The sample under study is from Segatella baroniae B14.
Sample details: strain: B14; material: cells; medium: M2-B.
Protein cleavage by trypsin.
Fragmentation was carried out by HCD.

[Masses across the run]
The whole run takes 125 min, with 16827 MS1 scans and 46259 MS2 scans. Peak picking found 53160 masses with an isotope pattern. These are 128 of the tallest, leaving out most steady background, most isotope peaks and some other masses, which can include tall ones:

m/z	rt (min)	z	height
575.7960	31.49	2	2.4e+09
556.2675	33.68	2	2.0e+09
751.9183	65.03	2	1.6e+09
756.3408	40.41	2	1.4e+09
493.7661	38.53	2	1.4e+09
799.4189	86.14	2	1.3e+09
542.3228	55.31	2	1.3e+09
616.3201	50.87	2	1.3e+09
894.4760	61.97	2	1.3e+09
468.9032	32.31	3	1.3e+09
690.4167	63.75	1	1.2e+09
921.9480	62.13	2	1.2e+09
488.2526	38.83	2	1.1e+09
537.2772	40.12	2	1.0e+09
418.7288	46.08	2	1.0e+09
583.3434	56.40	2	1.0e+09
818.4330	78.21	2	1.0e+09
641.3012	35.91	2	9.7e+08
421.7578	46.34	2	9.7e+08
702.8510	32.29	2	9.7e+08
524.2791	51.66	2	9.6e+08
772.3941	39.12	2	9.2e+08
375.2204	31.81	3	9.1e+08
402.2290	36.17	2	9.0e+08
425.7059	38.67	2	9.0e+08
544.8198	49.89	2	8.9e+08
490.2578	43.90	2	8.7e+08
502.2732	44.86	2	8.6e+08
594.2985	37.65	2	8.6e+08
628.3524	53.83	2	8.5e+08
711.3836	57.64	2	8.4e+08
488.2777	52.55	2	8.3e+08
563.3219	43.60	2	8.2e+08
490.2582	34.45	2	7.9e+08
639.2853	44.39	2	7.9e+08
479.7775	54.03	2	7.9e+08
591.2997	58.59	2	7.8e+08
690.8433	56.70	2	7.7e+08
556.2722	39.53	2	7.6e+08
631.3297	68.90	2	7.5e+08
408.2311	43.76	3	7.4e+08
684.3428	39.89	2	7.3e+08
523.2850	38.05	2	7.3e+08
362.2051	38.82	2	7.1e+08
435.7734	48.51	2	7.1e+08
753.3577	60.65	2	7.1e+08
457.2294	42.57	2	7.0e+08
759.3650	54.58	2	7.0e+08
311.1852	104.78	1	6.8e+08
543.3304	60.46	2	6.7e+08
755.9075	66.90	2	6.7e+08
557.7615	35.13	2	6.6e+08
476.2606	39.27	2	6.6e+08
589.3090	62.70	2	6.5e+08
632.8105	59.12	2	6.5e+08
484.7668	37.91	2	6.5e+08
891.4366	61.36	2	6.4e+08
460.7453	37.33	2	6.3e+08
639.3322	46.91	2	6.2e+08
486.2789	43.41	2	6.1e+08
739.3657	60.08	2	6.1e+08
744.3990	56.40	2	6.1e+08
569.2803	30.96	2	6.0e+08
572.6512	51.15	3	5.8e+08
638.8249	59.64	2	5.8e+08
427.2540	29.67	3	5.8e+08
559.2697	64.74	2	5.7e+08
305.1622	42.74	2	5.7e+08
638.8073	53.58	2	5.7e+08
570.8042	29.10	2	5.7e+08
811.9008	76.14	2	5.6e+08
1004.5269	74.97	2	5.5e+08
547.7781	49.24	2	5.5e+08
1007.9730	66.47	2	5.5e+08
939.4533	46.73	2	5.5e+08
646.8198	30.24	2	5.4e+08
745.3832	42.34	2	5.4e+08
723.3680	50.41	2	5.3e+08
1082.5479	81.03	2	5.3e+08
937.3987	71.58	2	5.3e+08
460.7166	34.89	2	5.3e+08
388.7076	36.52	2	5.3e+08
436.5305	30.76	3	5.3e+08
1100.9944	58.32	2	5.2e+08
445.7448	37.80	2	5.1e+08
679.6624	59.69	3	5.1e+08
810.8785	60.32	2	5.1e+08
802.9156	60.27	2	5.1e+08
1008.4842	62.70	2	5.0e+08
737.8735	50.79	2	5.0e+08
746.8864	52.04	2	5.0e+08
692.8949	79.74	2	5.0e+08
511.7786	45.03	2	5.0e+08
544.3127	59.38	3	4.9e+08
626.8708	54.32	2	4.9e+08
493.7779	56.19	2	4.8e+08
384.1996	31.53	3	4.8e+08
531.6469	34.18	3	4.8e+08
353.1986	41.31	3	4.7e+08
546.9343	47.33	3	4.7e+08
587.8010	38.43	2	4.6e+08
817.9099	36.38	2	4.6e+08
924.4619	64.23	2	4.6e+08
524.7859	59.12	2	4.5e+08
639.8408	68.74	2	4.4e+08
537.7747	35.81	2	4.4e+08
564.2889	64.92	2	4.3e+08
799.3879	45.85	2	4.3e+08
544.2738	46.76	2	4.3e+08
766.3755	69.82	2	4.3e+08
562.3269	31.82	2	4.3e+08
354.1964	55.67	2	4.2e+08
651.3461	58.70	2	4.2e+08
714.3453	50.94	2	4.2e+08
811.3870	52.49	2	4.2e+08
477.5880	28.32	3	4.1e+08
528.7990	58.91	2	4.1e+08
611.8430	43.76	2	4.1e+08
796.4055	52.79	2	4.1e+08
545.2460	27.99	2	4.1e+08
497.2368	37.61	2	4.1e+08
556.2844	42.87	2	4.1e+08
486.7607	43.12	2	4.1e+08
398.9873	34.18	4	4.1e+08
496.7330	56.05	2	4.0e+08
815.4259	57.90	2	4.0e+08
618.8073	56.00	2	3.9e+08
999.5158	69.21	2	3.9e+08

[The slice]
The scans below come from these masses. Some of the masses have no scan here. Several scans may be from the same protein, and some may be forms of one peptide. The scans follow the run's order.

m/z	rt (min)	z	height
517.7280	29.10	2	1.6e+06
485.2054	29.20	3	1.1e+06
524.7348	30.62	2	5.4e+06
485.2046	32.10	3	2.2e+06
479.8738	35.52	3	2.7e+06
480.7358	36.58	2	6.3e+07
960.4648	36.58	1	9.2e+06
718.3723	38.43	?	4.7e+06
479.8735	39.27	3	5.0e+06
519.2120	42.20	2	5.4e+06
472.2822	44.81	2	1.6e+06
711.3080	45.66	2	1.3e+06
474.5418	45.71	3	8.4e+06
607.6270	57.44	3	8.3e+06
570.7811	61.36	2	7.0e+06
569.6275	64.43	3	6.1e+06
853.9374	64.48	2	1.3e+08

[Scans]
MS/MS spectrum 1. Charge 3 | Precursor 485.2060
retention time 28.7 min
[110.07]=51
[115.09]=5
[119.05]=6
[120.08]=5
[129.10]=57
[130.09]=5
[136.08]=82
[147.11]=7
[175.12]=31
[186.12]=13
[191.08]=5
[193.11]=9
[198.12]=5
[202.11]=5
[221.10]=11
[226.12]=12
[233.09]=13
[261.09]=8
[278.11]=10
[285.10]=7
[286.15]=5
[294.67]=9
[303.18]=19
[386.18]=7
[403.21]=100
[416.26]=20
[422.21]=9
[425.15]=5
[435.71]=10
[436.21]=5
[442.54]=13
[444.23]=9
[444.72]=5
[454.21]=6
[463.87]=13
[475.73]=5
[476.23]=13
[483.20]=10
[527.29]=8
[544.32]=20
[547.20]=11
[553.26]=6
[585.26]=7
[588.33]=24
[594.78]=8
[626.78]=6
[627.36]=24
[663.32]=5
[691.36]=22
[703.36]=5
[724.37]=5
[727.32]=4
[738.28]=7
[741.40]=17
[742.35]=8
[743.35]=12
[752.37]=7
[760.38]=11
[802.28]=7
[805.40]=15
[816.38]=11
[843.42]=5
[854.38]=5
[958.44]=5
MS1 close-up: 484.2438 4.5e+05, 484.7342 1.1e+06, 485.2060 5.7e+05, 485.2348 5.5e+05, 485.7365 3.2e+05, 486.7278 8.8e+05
Candidate: HM(ox)FDM(ox)GDGKPMR
How sure: 99%
Alternative assignments: n/a
From: Uncharacterized protein (PBR_1730, D8DW09, Segatella baroniae)
Fragment annotation: immonium H 110.07; immonium F 120.08; y1 175.12; y3(2+) 202.11; b2-64 221.10; b2 285.10; y5-17(2+) 286.15; y5(2+) 294.67; y3-17 386.18; y3 403.21; y8-64(2+) 422.21; y8(2+) 454.21; parent-64(3+) 463.87; b4-64 483.20; b4 547.20; y10-64(2+) 553.26; y10(2+) 585.26; y5 588.33; y6 703.36; y7-17 743.35; y7 760.38; b7-64 802.28; y8-64 843.42; y9-64 958.44
Probable second peptide in the scan: YNM(ox)QLQR (2+, m/z 484.73): b2 278.11; y2 303.18; y3 416.26; b3 425.15; y4 544.32; y5 691.36; y6 805.40

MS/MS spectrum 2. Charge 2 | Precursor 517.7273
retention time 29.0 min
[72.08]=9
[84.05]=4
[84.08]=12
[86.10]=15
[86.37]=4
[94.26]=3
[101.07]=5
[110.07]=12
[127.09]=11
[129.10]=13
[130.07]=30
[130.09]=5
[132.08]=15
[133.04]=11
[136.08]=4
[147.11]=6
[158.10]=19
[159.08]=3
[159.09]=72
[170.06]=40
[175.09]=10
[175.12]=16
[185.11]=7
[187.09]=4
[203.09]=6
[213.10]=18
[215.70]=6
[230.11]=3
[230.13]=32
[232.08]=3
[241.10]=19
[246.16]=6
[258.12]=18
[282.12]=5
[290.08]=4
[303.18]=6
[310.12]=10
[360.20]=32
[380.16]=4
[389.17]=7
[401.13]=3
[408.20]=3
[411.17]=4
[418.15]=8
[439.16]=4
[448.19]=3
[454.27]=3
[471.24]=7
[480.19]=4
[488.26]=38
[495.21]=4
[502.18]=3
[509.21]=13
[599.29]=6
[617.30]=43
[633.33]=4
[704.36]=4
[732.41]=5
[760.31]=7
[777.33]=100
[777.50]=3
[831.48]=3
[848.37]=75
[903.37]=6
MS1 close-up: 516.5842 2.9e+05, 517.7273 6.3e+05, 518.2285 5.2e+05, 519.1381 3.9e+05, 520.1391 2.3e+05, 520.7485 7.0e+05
Candidate: WAC(cam)EQGGAR
How sure: 99%
Alternative assignments: n/a
From: Uncharacterized protein (PBR_1730, D8DW09, Segatella baroniae)
Fragment annotation: immonium E-18 84.05; immonium Q 101.07; immonium C(cam) 133.04; immonium W 159.09; y1 175.12; a2 230.13; AC(cam) internal 232.08; y2 246.16; b2 258.12; C(cam)E internal 290.08; y3 303.18; y4 360.20; y7-18(2+) 380.16; y7(2+) 389.17; b3 418.15; y5-17 471.24; y5 488.26; parent-17(2+) 509.21; y6-18 599.29; y6 617.30; y7-17 760.31; y7 777.33; y8 848.37

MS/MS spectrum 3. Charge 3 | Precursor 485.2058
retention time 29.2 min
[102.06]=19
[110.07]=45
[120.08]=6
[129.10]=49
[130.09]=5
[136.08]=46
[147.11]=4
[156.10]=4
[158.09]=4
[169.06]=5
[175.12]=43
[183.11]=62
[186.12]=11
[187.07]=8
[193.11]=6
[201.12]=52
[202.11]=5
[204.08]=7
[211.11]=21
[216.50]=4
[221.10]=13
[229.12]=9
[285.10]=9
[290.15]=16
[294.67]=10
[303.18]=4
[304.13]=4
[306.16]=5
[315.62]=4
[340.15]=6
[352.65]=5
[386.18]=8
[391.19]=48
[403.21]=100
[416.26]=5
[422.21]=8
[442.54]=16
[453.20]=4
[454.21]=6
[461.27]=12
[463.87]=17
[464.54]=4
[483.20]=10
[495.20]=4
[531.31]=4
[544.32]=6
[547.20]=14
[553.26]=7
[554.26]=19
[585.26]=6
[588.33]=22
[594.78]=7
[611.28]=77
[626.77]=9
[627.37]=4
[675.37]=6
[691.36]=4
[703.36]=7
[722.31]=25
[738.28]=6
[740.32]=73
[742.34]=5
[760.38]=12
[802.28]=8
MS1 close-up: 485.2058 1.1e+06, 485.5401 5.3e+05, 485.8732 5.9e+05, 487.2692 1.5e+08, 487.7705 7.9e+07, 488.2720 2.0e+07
Same precursor as scan 1. The peaks in common include that scan's y3, y3(2+), y5, y5(2+), y6, y7, y8(2+) and y10(2+).
Candidate: HM(ox)FDM(ox)GDGKPMR
How sure: 99%
Alternative assignments: n/a
From: Uncharacterized protein (PBR_1730, D8DW09, Segatella baroniae)
Fragment annotation: immonium H 110.07; immonium F 120.08; y1-17 158.09; y1 175.12; y3(2+) 202.11; b2-64 221.10; b2 285.10; y5(2+) 294.67; y2 306.16; y3-17 386.18; y3 403.21; y8-64(2+) 422.21; y8(2+) 454.21; parent-64(3+) 463.87; b4-64 483.20; y4 531.31; b4 547.20; y10-64(2+) 553.26; y10(2+) 585.26; y5 588.33; y6 703.36; y7 760.38; b7-64 802.28
Probable second peptide in the scan: EVEGYTDR (2+, m/z 484.72): b2 229.12; y2 290.15; y3 391.19; y4 554.26; y5 611.28; y6 740.32

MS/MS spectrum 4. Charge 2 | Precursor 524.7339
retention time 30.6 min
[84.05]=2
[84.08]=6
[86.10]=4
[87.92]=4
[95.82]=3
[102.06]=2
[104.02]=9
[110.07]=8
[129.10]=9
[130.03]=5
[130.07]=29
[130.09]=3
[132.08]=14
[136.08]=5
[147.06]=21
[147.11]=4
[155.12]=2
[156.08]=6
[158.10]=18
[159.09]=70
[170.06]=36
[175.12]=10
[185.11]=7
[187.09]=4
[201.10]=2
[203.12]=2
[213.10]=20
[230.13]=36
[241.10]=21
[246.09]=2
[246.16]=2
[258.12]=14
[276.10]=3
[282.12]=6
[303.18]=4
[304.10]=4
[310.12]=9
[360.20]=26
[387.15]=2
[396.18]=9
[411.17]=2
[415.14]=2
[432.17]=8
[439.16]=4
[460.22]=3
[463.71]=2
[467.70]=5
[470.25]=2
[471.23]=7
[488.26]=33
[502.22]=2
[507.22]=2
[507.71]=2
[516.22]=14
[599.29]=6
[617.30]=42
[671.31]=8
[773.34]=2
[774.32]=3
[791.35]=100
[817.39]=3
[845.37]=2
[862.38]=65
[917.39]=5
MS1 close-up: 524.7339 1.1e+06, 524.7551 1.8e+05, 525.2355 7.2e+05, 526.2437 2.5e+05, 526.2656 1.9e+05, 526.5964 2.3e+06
Compared with scan 2, the neutral mass is about 14.01 Da heavier. Shared peaks include that scan's b2, y1, y2, y3, y4, y5 and y6. Shifted by that mass, divided by the ion's charge: that scan's b3 to 432.17, y7 to 791.35, y7(2+) to 396.18, y8 to 862.38.
Candidate: WAC(pam)EQGGAR
How sure: 90%
Alternative assignments: n/a
From: Uncharacterized protein (PBR_1730, D8DW09, Segatella baroniae)
Fragment annotation: immonium E-18 84.05; immonium E 102.06; immonium W 159.09; y1 175.12; a2 230.13; AC(pam) internal 246.09; y2 246.16; b2 258.12; C(pam)E-28 internal 276.10; y3 303.18; C(pam)E internal 304.10; y4 360.20; y7(2+) 396.18; b3 432.17; y5-17 471.23; y5 488.26; parent-17(2+) 516.22; y6-18 599.29; y6 617.30; y7-18 773.34; y7-17 774.32; y7 791.35; y8 862.38

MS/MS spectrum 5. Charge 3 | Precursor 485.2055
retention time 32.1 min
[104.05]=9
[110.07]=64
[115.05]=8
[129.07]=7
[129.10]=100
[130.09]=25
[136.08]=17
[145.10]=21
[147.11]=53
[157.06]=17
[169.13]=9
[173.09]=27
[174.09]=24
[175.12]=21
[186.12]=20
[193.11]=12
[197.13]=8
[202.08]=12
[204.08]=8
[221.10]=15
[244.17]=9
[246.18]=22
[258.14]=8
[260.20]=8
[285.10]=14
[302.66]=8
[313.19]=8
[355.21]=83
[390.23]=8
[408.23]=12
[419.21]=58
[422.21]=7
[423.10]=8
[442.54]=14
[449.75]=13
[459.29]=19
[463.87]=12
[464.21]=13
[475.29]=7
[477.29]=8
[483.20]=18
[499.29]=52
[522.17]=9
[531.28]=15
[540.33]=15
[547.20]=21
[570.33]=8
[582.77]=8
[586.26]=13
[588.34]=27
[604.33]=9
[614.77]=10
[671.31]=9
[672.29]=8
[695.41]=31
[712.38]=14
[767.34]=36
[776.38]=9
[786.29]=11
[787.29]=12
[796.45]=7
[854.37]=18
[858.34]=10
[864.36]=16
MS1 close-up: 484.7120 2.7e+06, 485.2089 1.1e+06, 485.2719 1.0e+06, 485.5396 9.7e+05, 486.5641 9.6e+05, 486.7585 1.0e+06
Same precursor as scan 3, but 3 min later. A modification may sit on another residue here, which would move the fragments between the two sites. Shared peaks include that scan's b2, b4 and y1.
Candidate: HM(ox)FDMGDGKPM(ox)R
How sure: 99%
Alternative assignments: n/a
From: Uncharacterized protein (PBR_1730, D8DW09, Segatella baroniae)
Fragment annotation: immonium M 104.05; immonium H 110.07; y1 175.12; b2-64 221.10; b2 285.10; y5(2+) 302.66; y3-64 355.21; y3 419.21; parent-64(3+) 463.87; parent-64(3+)+i 464.21; b4-64 483.20; y5-64 540.33; b4 547.20; y5 604.33; y7-64 712.38; y7 776.38; b7-64 786.29

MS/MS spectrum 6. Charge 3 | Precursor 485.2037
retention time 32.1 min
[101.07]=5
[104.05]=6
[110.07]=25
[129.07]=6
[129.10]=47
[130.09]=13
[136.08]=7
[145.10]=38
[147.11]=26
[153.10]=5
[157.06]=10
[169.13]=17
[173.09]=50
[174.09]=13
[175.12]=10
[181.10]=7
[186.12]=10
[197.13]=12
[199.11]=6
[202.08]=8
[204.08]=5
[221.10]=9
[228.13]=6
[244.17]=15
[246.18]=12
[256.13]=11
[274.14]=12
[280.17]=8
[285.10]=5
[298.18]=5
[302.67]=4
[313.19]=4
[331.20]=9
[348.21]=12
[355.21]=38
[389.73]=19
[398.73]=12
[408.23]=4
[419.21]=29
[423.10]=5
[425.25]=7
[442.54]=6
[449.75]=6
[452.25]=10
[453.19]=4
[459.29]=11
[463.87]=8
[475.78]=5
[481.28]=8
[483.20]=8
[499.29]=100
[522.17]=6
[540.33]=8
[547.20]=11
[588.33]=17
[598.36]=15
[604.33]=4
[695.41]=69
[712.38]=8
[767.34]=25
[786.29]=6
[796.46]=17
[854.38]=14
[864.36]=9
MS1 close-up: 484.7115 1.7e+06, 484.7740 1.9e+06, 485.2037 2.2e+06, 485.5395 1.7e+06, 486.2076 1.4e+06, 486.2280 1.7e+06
Same precursor as scan 5 and at about the same time. Shared peaks include scan 5's b2, b4, y1, y3, y5 and y5(2+).
Candidate: HM(ox)FDMGDGKPM(ox)R
How sure: 90%
Alternative assignments: n/a
From: Uncharacterized protein (PBR_1730, D8DW09, Segatella baroniae)
Fragment annotation: immonium M 104.05; immonium H 110.07; y1 175.12; b2-64 221.10; b2 285.10; y5(2+) 302.67; y3-64 355.21; y3 419.21; parent-64(3+) 463.87; b4-64 483.20; y5-64 540.33; b4 547.20; y5 604.33; y7-64 712.38; b7-64 786.29
Probable second peptide in the scan: TATPVPASPK (2+, m/z 484.77): y1 147.11; b2 173.09; y2 244.17; b3 274.14; y3 331.20; y5 499.29; y6 598.36; y7 695.41; y8 796.46

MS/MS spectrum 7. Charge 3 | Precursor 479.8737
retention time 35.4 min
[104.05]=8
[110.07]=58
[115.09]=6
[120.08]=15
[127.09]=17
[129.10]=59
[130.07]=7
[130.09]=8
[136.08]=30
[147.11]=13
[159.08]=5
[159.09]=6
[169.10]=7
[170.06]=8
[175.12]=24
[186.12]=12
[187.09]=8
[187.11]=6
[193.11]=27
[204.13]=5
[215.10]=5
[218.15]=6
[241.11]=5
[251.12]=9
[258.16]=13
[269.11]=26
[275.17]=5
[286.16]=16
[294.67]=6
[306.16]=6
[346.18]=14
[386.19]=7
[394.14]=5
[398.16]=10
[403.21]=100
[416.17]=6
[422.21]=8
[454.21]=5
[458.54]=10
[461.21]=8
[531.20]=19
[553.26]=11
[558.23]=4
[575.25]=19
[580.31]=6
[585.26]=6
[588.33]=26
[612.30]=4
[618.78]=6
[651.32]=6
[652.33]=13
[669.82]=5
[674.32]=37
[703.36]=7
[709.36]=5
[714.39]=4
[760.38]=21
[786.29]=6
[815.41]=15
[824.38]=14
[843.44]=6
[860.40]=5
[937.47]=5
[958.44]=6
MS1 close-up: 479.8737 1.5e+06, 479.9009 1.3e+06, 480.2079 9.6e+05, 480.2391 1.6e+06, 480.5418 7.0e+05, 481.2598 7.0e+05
Relative to scan 6, the neutral mass is about 15.99 Da lighter. Recurring here: scan 6's y1. Moved by the same mass, divided by the ion's charge: scan 6's b2 to 269.11, b4 to 531.20, y3 to 403.21, y5 to 588.33, y5(2+) to 294.67.
Candidate: HMFDM(ox)GDGKPMR
How sure: 99%
Alternative assignments: n/a
From: Uncharacterized protein (PBR_1730, D8DW09, Segatella baroniae)
Fragment annotation: immonium M 104.05; immonium H 110.07; immonium F 120.08; y1 175.12; GK internal 186.12; a2 241.11; b2 269.11; y5-17(2+) 286.16; y5(2+) 294.67; y2 306.16; y3-17 386.19; MFD internal 394.14; b3-18 398.16; y3 403.21; b3 416.17; y8-64(2+) 422.21; y8(2+) 454.21; parent-64(3+) 458.54; b4 531.20; y10-64(2+) 553.26; y10(2+) 585.26; y5 588.33; y6 703.36; y7 760.38; b7-64 786.29; y9-64 958.44
Probable second peptide in the scan: VDANTLDEASM(ox)KK (3+, m/z 479.90): y1 147.11; b2 215.10; y5 580.31; y6 709.36; y7 824.38; y8 937.47

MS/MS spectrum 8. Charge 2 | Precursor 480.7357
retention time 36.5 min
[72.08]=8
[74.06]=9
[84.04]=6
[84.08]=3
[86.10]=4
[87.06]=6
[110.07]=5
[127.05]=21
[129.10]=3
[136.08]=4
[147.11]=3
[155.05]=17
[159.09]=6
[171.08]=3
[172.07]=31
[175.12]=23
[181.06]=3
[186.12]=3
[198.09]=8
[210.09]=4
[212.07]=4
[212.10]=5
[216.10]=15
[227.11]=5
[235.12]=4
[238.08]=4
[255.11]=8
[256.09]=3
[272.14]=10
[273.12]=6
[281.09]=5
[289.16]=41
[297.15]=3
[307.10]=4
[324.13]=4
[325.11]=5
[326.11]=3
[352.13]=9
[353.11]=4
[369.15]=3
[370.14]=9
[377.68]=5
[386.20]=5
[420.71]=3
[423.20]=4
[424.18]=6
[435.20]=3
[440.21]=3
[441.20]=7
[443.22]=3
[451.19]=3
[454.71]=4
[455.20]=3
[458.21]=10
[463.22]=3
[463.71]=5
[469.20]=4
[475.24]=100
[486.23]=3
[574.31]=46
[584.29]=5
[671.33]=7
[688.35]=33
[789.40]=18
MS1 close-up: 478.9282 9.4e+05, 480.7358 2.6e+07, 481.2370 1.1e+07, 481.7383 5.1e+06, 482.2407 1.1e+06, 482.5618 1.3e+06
Candidate: GNTNVWNR
How sure: 99%
Alternative assignments: n/a
From: Uncharacterized protein (PBR_1730, D8DW09, Segatella baroniae)
Fragment annotation: immonium V 72.08; immonium T 74.06; immonium N 87.06; b2-17 155.05; immonium W 159.09; b2 172.07; y1 175.12; NT-18 internal 198.09; NT internal 216.10; b3-18 255.11; b3-17 256.09; y2-17 272.14; b3 273.12; y2 289.16; b4-18 369.15; b4-17 370.14; y6-18(2+) 386.20; y7-18(2+) 443.22; y3-17 458.21; b5-17 469.20; y3 475.24; b5 486.23; y4 574.31; y5-17 671.33; y5 688.35; y6 789.40

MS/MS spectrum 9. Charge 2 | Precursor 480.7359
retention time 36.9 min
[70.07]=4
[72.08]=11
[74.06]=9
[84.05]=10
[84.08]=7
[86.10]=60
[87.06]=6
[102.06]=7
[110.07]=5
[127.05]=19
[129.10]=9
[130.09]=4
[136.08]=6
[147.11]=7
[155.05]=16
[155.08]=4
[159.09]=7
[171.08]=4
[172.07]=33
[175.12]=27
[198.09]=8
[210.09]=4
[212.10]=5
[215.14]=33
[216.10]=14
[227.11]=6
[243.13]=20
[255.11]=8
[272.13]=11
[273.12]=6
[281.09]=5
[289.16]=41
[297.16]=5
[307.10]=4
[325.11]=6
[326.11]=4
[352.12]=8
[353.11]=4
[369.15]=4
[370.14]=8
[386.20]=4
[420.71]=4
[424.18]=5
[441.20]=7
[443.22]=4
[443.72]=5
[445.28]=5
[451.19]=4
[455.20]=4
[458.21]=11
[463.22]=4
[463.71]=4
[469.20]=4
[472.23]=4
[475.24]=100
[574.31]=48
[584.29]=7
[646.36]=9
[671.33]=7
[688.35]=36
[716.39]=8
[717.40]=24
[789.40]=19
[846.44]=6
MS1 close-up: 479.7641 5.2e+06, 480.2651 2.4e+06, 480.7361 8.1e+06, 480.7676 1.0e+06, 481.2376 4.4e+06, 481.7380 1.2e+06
Same precursor as scan 8 and at about the same time. The peaks in common include that scan's b2, b3, y1, y2, y3, y4, y5 and y6.
Candidate: GNTNVWNR
How sure: 99%
Alternative assignments: n/a
From: Uncharacterized protein (PBR_1730, D8DW09, Segatella baroniae)
Fragment annotation: immonium V 72.08; immonium T 74.06; immonium N 87.06; b2-17 155.05; immonium W 159.09; b2 172.07; y1 175.12; NT-18 internal 198.09; NT internal 216.10; b3-18 255.11; y2-17 272.13; b3 273.12; y2 289.16; b4-18 369.15; b4-17 370.14; y7-18(2+) 443.22; y7-17(2+) 443.72; y3-17 458.21; b5-17 469.20; y3 475.24; y4 574.31; y5-17 671.33; y5 688.35; y6 789.40

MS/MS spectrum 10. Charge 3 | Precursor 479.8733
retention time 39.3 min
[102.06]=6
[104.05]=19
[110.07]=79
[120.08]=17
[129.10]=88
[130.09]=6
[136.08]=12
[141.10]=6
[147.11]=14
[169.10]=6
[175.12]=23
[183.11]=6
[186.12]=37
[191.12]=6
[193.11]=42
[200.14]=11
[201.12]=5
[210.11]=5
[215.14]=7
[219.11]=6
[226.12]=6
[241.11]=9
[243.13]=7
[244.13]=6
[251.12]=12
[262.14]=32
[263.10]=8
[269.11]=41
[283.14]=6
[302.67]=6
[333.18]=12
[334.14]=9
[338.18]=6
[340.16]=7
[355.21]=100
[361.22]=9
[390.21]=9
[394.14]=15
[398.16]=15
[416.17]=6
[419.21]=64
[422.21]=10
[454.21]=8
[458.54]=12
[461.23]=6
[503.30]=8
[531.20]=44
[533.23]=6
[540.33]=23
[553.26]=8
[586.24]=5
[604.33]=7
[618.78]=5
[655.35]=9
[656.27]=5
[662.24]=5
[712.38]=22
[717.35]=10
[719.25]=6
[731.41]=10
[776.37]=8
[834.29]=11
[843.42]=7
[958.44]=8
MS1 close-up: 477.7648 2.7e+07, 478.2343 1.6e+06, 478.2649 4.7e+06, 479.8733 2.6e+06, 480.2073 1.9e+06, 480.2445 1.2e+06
The same precursor as scan 7, but 4 min later. A modification may sit on another residue here, which would move the fragments between the two sites. Recurring here: scan 7's b2, b3, b4, y1 and y8(2+).
Candidate: HMFDMGDGKPM(ox)R
How sure: 99%
Alternative assignments: n/a
From: Uncharacterized protein (PBR_1730, D8DW09, Segatella baroniae)
Fragment annotation: immonium M 104.05; immonium H 110.07; immonium F 120.08; y1 175.12; y3(2+) 210.11; a2 241.11; b2 269.11; y5(2+) 302.67; y3-64 355.21; MFD internal 394.14; b3-18 398.16; b3 416.17; y3 419.21; y8-64(2+) 422.21; y8(2+) 454.21; parent-64(3+) 458.54; b4 531.20; y5-64 540.33; y5 604.33; y6-64 655.35; b5 662.24; y7-64 712.38; y7 776.37; b7 834.29; y8-64 843.42; y9-64 958.44

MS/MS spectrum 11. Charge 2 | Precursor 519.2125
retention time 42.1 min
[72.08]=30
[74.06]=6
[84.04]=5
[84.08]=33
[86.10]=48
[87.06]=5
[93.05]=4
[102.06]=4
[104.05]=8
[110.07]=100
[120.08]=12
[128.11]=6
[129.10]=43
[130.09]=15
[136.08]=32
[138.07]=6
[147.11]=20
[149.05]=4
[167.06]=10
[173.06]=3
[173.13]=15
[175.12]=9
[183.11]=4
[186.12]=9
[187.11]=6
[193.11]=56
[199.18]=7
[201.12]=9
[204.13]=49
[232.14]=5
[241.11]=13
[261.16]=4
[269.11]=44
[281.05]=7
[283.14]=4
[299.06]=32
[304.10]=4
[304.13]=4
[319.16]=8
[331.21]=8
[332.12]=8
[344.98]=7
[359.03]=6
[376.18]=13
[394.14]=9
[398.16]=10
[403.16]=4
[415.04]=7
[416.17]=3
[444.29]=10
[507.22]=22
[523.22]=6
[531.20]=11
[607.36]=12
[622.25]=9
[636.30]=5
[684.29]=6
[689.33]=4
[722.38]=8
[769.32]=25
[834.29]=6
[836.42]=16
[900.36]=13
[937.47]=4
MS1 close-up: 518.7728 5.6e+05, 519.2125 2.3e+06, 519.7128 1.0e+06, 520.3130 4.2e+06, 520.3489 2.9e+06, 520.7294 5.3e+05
Relative to scan 10, the neutral mass is about 400.19 Da lighter. The peaks in common include that scan's b2, b3, b4 and b7. Shifted by that mass: that scan's y5 to 204.13 (y2 here), y7 to 376.18 (y4 here).
Candidate: HMFDMGDGK
How sure: 99%
Alternative assignments: n/a
From: Uncharacterized protein (PBR_1730, D8DW09, Segatella baroniae)
Fragment annotation: immonium K-17 84.08; immonium M 104.05; immonium H 110.07; immonium F 120.08; y1-18 129.10; y1-17 130.09; y1 147.11; GD internal 173.06; y2-18 186.12; y2-17 187.11; y2 204.13; a2 241.11; b2 269.11; DMG internal 304.10; y3 319.16; y4 376.18; MFD internal 394.14; b3-18 398.16; b3 416.17; y5 507.22; b4 531.20; y6 622.25; y7 769.32; b7 834.29; y8 900.36

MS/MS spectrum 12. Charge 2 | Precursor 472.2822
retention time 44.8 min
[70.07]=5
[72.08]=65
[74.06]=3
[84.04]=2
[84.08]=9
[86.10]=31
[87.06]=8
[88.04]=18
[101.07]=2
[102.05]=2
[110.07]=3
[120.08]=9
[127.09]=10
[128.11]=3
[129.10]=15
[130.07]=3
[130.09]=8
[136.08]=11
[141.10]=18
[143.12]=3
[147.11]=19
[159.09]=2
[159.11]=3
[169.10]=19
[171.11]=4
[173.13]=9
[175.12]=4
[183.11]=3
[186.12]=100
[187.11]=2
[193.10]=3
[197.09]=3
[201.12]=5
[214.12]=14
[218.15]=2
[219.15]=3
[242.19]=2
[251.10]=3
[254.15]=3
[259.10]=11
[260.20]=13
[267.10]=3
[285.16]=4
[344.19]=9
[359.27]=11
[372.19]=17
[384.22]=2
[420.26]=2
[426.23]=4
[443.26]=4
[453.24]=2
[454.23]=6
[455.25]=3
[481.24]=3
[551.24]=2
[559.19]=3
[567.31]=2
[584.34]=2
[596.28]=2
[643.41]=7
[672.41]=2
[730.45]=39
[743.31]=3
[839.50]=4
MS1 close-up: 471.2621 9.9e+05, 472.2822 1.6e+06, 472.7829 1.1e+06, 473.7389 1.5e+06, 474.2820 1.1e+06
Candidate: NVSGNIVLK
How sure: 99%
Alternative assignments: n/a
From: Uncharacterized protein (PBR_1730, D8DW09, Segatella baroniae)
Fragment annotation: immonium V 72.08; immonium K-17 84.08; immonium L/I 86.10; a1 87.06; y1-18 129.10; y1-17 130.09; y1 147.11; VS-28 internal 159.11; VS-18 internal 169.10; a2 186.12; VS internal 187.11; b2-17 197.09; b2 214.12; y2-18 242.19; SGN internal 259.10; y2 260.20; GNI internal 285.16; y3 359.27; SGNI internal 372.19; GNIV internal 384.22; y6 643.41; y7 730.45

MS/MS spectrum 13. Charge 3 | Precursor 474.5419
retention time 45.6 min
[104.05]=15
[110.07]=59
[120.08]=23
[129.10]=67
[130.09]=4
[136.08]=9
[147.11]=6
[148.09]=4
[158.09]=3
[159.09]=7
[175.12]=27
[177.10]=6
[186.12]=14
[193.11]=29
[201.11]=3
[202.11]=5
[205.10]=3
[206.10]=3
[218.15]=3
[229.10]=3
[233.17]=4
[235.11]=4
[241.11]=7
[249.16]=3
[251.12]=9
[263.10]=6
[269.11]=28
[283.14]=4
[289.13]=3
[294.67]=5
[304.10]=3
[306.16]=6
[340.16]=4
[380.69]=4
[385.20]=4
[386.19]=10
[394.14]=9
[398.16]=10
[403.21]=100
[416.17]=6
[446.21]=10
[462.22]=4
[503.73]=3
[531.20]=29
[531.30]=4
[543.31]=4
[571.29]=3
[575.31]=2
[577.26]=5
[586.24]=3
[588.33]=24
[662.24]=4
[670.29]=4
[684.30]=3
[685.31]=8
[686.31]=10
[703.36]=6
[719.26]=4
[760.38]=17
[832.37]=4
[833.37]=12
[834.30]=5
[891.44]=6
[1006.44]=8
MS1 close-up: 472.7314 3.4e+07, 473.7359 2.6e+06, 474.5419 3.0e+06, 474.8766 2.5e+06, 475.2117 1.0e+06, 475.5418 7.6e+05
Relative to scan 10, the neutral mass is about 15.99 Da lighter. Shared peaks include scan 10's b2, b3, b4, b5 and y1. Shifted by that mass, divided by the ion's charge: scan 10's y3 to 403.21, y3(2+) to 202.11, y5 to 588.33, y5(2+) to 294.67, y7 to 760.38.
Candidate: HMFDMGDGKPMR
How sure: 99%
Alternative assignments: n/a
From: Uncharacterized protein (PBR_1730, D8DW09, Segatella baroniae)
Fragment annotation: immonium M 104.05; immonium H 110.07; immonium F 120.08; y1-17 158.09; y1 175.12; GK internal 186.12; PM-28 internal 201.11; y3(2+) 202.11; PM internal 229.10; FD-28 internal 235.11; a2 241.11; FD internal 263.10; b2 269.11; y2-17 289.13; y5(2+) 294.67; DMG internal 304.10; y2 306.16; y7(2+) 380.69; y3-18 385.20; y3-17 386.19; MFD internal 394.14; b3-18 398.16; y3 403.21; b3 416.17; y8(2+) 446.21; y9(2+) 503.73; b4 531.20; y4 531.30; y10(2+) 577.26; y5 588.33; b5 662.24; y6 703.36; b6 719.26; y7 760.38; y9 1006.44

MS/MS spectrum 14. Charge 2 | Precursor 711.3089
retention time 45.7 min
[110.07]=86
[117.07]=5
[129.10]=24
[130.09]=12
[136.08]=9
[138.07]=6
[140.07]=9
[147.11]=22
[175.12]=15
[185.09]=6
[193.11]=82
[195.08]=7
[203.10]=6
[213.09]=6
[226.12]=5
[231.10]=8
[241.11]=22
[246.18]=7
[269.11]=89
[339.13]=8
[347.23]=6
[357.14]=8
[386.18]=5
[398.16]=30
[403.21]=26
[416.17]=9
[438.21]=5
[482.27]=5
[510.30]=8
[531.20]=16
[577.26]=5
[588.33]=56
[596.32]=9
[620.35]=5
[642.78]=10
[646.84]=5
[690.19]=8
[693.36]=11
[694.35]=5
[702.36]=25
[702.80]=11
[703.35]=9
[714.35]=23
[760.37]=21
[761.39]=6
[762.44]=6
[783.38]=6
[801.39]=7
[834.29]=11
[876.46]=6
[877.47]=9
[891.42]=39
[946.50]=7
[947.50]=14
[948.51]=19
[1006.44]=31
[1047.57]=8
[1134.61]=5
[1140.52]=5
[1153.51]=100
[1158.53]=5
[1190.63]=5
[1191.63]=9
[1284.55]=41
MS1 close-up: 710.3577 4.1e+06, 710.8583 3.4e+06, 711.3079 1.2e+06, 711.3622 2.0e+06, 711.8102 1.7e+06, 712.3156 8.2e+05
Same neutral mass as scan 13, in a different charge state and at about the same time. Recurring here: that scan's b4, y1, y3, y5, y6, y7, y9 and y10(2+).
Candidate: HMFDMGDGKPMR
How sure: 99%
Alternative assignments: n/a
From: Uncharacterized protein (PBR_1730, D8DW09, Segatella baroniae)
Fragment annotation: immonium H 110.07; y1 175.12; a2 241.11; b2 269.11; y3-17 386.18; b3-18 398.16; y3 403.21; b3 416.17; b4 531.20; y10(2+) 577.26; y5 588.33; y11(2+) 642.78; parent-17(2+) 702.80; y6 703.35; y7 760.37; b7 834.29; y8 891.42; y9 1006.44; y10 1153.51; y11 1284.55

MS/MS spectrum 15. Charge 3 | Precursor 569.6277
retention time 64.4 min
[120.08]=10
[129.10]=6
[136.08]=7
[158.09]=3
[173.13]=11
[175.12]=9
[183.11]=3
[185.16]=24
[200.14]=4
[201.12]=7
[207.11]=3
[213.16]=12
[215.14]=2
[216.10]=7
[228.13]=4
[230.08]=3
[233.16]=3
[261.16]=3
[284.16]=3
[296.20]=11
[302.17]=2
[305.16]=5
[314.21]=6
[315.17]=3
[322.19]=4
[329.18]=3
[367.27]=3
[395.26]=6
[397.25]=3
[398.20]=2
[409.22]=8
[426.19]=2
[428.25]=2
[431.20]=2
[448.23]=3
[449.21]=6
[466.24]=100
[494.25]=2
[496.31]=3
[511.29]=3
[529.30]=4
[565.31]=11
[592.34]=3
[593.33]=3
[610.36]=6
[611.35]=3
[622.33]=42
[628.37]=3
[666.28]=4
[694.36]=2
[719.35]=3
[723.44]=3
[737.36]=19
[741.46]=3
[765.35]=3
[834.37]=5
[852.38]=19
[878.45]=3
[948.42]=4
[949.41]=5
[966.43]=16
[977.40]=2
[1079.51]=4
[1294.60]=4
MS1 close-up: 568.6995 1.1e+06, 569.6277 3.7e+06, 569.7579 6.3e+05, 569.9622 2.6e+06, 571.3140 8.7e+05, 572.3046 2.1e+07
Candidate: VLTVTNLNDDGVGSFR
How sure: 99%
Alternative assignments: n/a
From: Uncharacterized protein (PBR_1730, D8DW09, Segatella baroniae)
Fragment annotation: immonium F 120.08; y1-17 158.09; TV-28 internal 173.13; y1 175.12; TV-18 internal 183.11; a2 185.16; NL-28 internal 200.14; TV internal 201.12; b2 213.16; LT internal 215.14; TN internal 216.10; NL internal 228.13; ND internal 230.08; TVT-18 internal 284.16; b3-18 296.20; TVT internal 302.17; y2-17 305.16; b3 314.21; VTN internal 315.17; y2 322.19; TNL internal 329.18; b4-18 395.26; y3 409.22; VTNL internal 428.25; y4-18 448.23; y4-17 449.21; y4 466.24; b5-18 496.31; y5 565.31; b6-18 610.36; y6 622.33; b6 628.37; y7-18 719.35; b7-18 723.44; y7 737.36; y8-18 834.37; y8 852.38; y9-18 948.42; y9-17 949.41; y9 966.43; y10 1079.51; y12 1294.60

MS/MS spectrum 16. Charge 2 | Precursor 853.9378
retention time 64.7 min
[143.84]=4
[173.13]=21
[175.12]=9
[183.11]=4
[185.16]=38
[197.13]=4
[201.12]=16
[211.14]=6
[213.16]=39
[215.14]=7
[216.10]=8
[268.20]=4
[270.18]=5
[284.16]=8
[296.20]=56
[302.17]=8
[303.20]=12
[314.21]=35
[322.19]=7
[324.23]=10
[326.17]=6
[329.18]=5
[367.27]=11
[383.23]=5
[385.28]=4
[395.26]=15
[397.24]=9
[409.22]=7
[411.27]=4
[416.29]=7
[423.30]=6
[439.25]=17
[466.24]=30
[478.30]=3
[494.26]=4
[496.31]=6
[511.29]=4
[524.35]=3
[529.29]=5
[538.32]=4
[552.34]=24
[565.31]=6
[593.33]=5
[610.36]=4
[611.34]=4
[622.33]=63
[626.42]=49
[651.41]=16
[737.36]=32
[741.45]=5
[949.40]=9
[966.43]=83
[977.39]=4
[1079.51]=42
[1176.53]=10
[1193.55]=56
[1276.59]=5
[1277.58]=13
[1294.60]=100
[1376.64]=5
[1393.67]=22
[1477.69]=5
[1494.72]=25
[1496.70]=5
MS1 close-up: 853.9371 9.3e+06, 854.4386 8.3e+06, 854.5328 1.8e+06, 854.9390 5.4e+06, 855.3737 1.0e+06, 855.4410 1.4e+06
The same neutral mass as scan 15, in a different charge state and at about the same time. Recurring here: that scan's y3, y4, y5, y6, y7, y9, y10 and y12.
Candidate: VLTVTNLNDDGVGSFR
How sure: 99%
Alternative assignments: n/a
From: Uncharacterized protein (PBR_1730, D8DW09, Segatella baroniae)
Fragment annotation: TV-28 internal 173.13; y1 175.12; TV-18 internal 183.11; a2 185.16; LT-18 internal 197.13; TV internal 201.12; b2 213.16; LT internal 215.14; TN internal 216.10; TVT-18 internal 284.16; b3-18 296.20; TVT internal 302.17; b3 314.21; y2 322.19; TNL internal 329.18; b4-18 395.26; y3 409.22; y4 466.24; b5-18 496.31; y5 565.31; b6-18 610.36; b6-17 611.34; y6 622.33; y7 737.36; b7 741.45; y9-17 949.40; y9 966.43; y10 1079.51; y11-17 1176.53; y11 1193.55; y12-18 1276.59; y12-17 1277.58; y12 1294.60; y13-17 1376.64; y13 1393.67; y14-17 1477.69; y14 1494.72

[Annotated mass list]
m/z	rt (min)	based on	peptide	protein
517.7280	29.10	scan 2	WAC(cam)EQGGAR	Uncharacterized protein (D8DW09)
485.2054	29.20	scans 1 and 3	HM(ox)FDM(ox)GDGKPMR	Uncharacterized protein (D8DW09)
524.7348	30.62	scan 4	WAC(pam)EQGGAR	Uncharacterized protein (D8DW09)
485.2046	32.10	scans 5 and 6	HM(ox)FDMGDGKPM(ox)R	Uncharacterized protein (D8DW09)
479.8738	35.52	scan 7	HMFDM(ox)GDGKPMR	Uncharacterized protein (D8DW09)
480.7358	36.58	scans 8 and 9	GNTNVWNR	Uncharacterized protein (D8DW09)
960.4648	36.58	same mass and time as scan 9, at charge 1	GNTNVWNR	Uncharacterized protein (D8DW09)
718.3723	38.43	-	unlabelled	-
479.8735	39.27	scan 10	HMFDMGDGKPM(ox)R	Uncharacterized protein (D8DW09)
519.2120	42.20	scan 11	HMFDMGDGK	Uncharacterized protein (D8DW09)
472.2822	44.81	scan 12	NVSGNIVLK	Uncharacterized protein (D8DW09)
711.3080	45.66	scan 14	HMFDMGDGKPMR	Uncharacterized protein (D8DW09)
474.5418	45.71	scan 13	HMFDMGDGKPMR	Uncharacterized protein (D8DW09)
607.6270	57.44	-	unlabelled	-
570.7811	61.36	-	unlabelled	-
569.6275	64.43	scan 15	VLTVTNLNDDGVGSFR	Uncharacterized protein (D8DW09)
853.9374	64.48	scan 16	VLTVTNLNDDGVGSFR	Uncharacterized protein (D8DW09)

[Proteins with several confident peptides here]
- Scans 1, 2, 3, 4, 5, 6, 7, 8, 9, 10, 11, 12, 13, 14, 15 and 16: 6 peptides of Uncharacterized protein (PBR_1730, D8DW09, Segatella baroniae). These scans cover residues 102-126, 131-139, 185-192 and 224-235 of its 579 residues.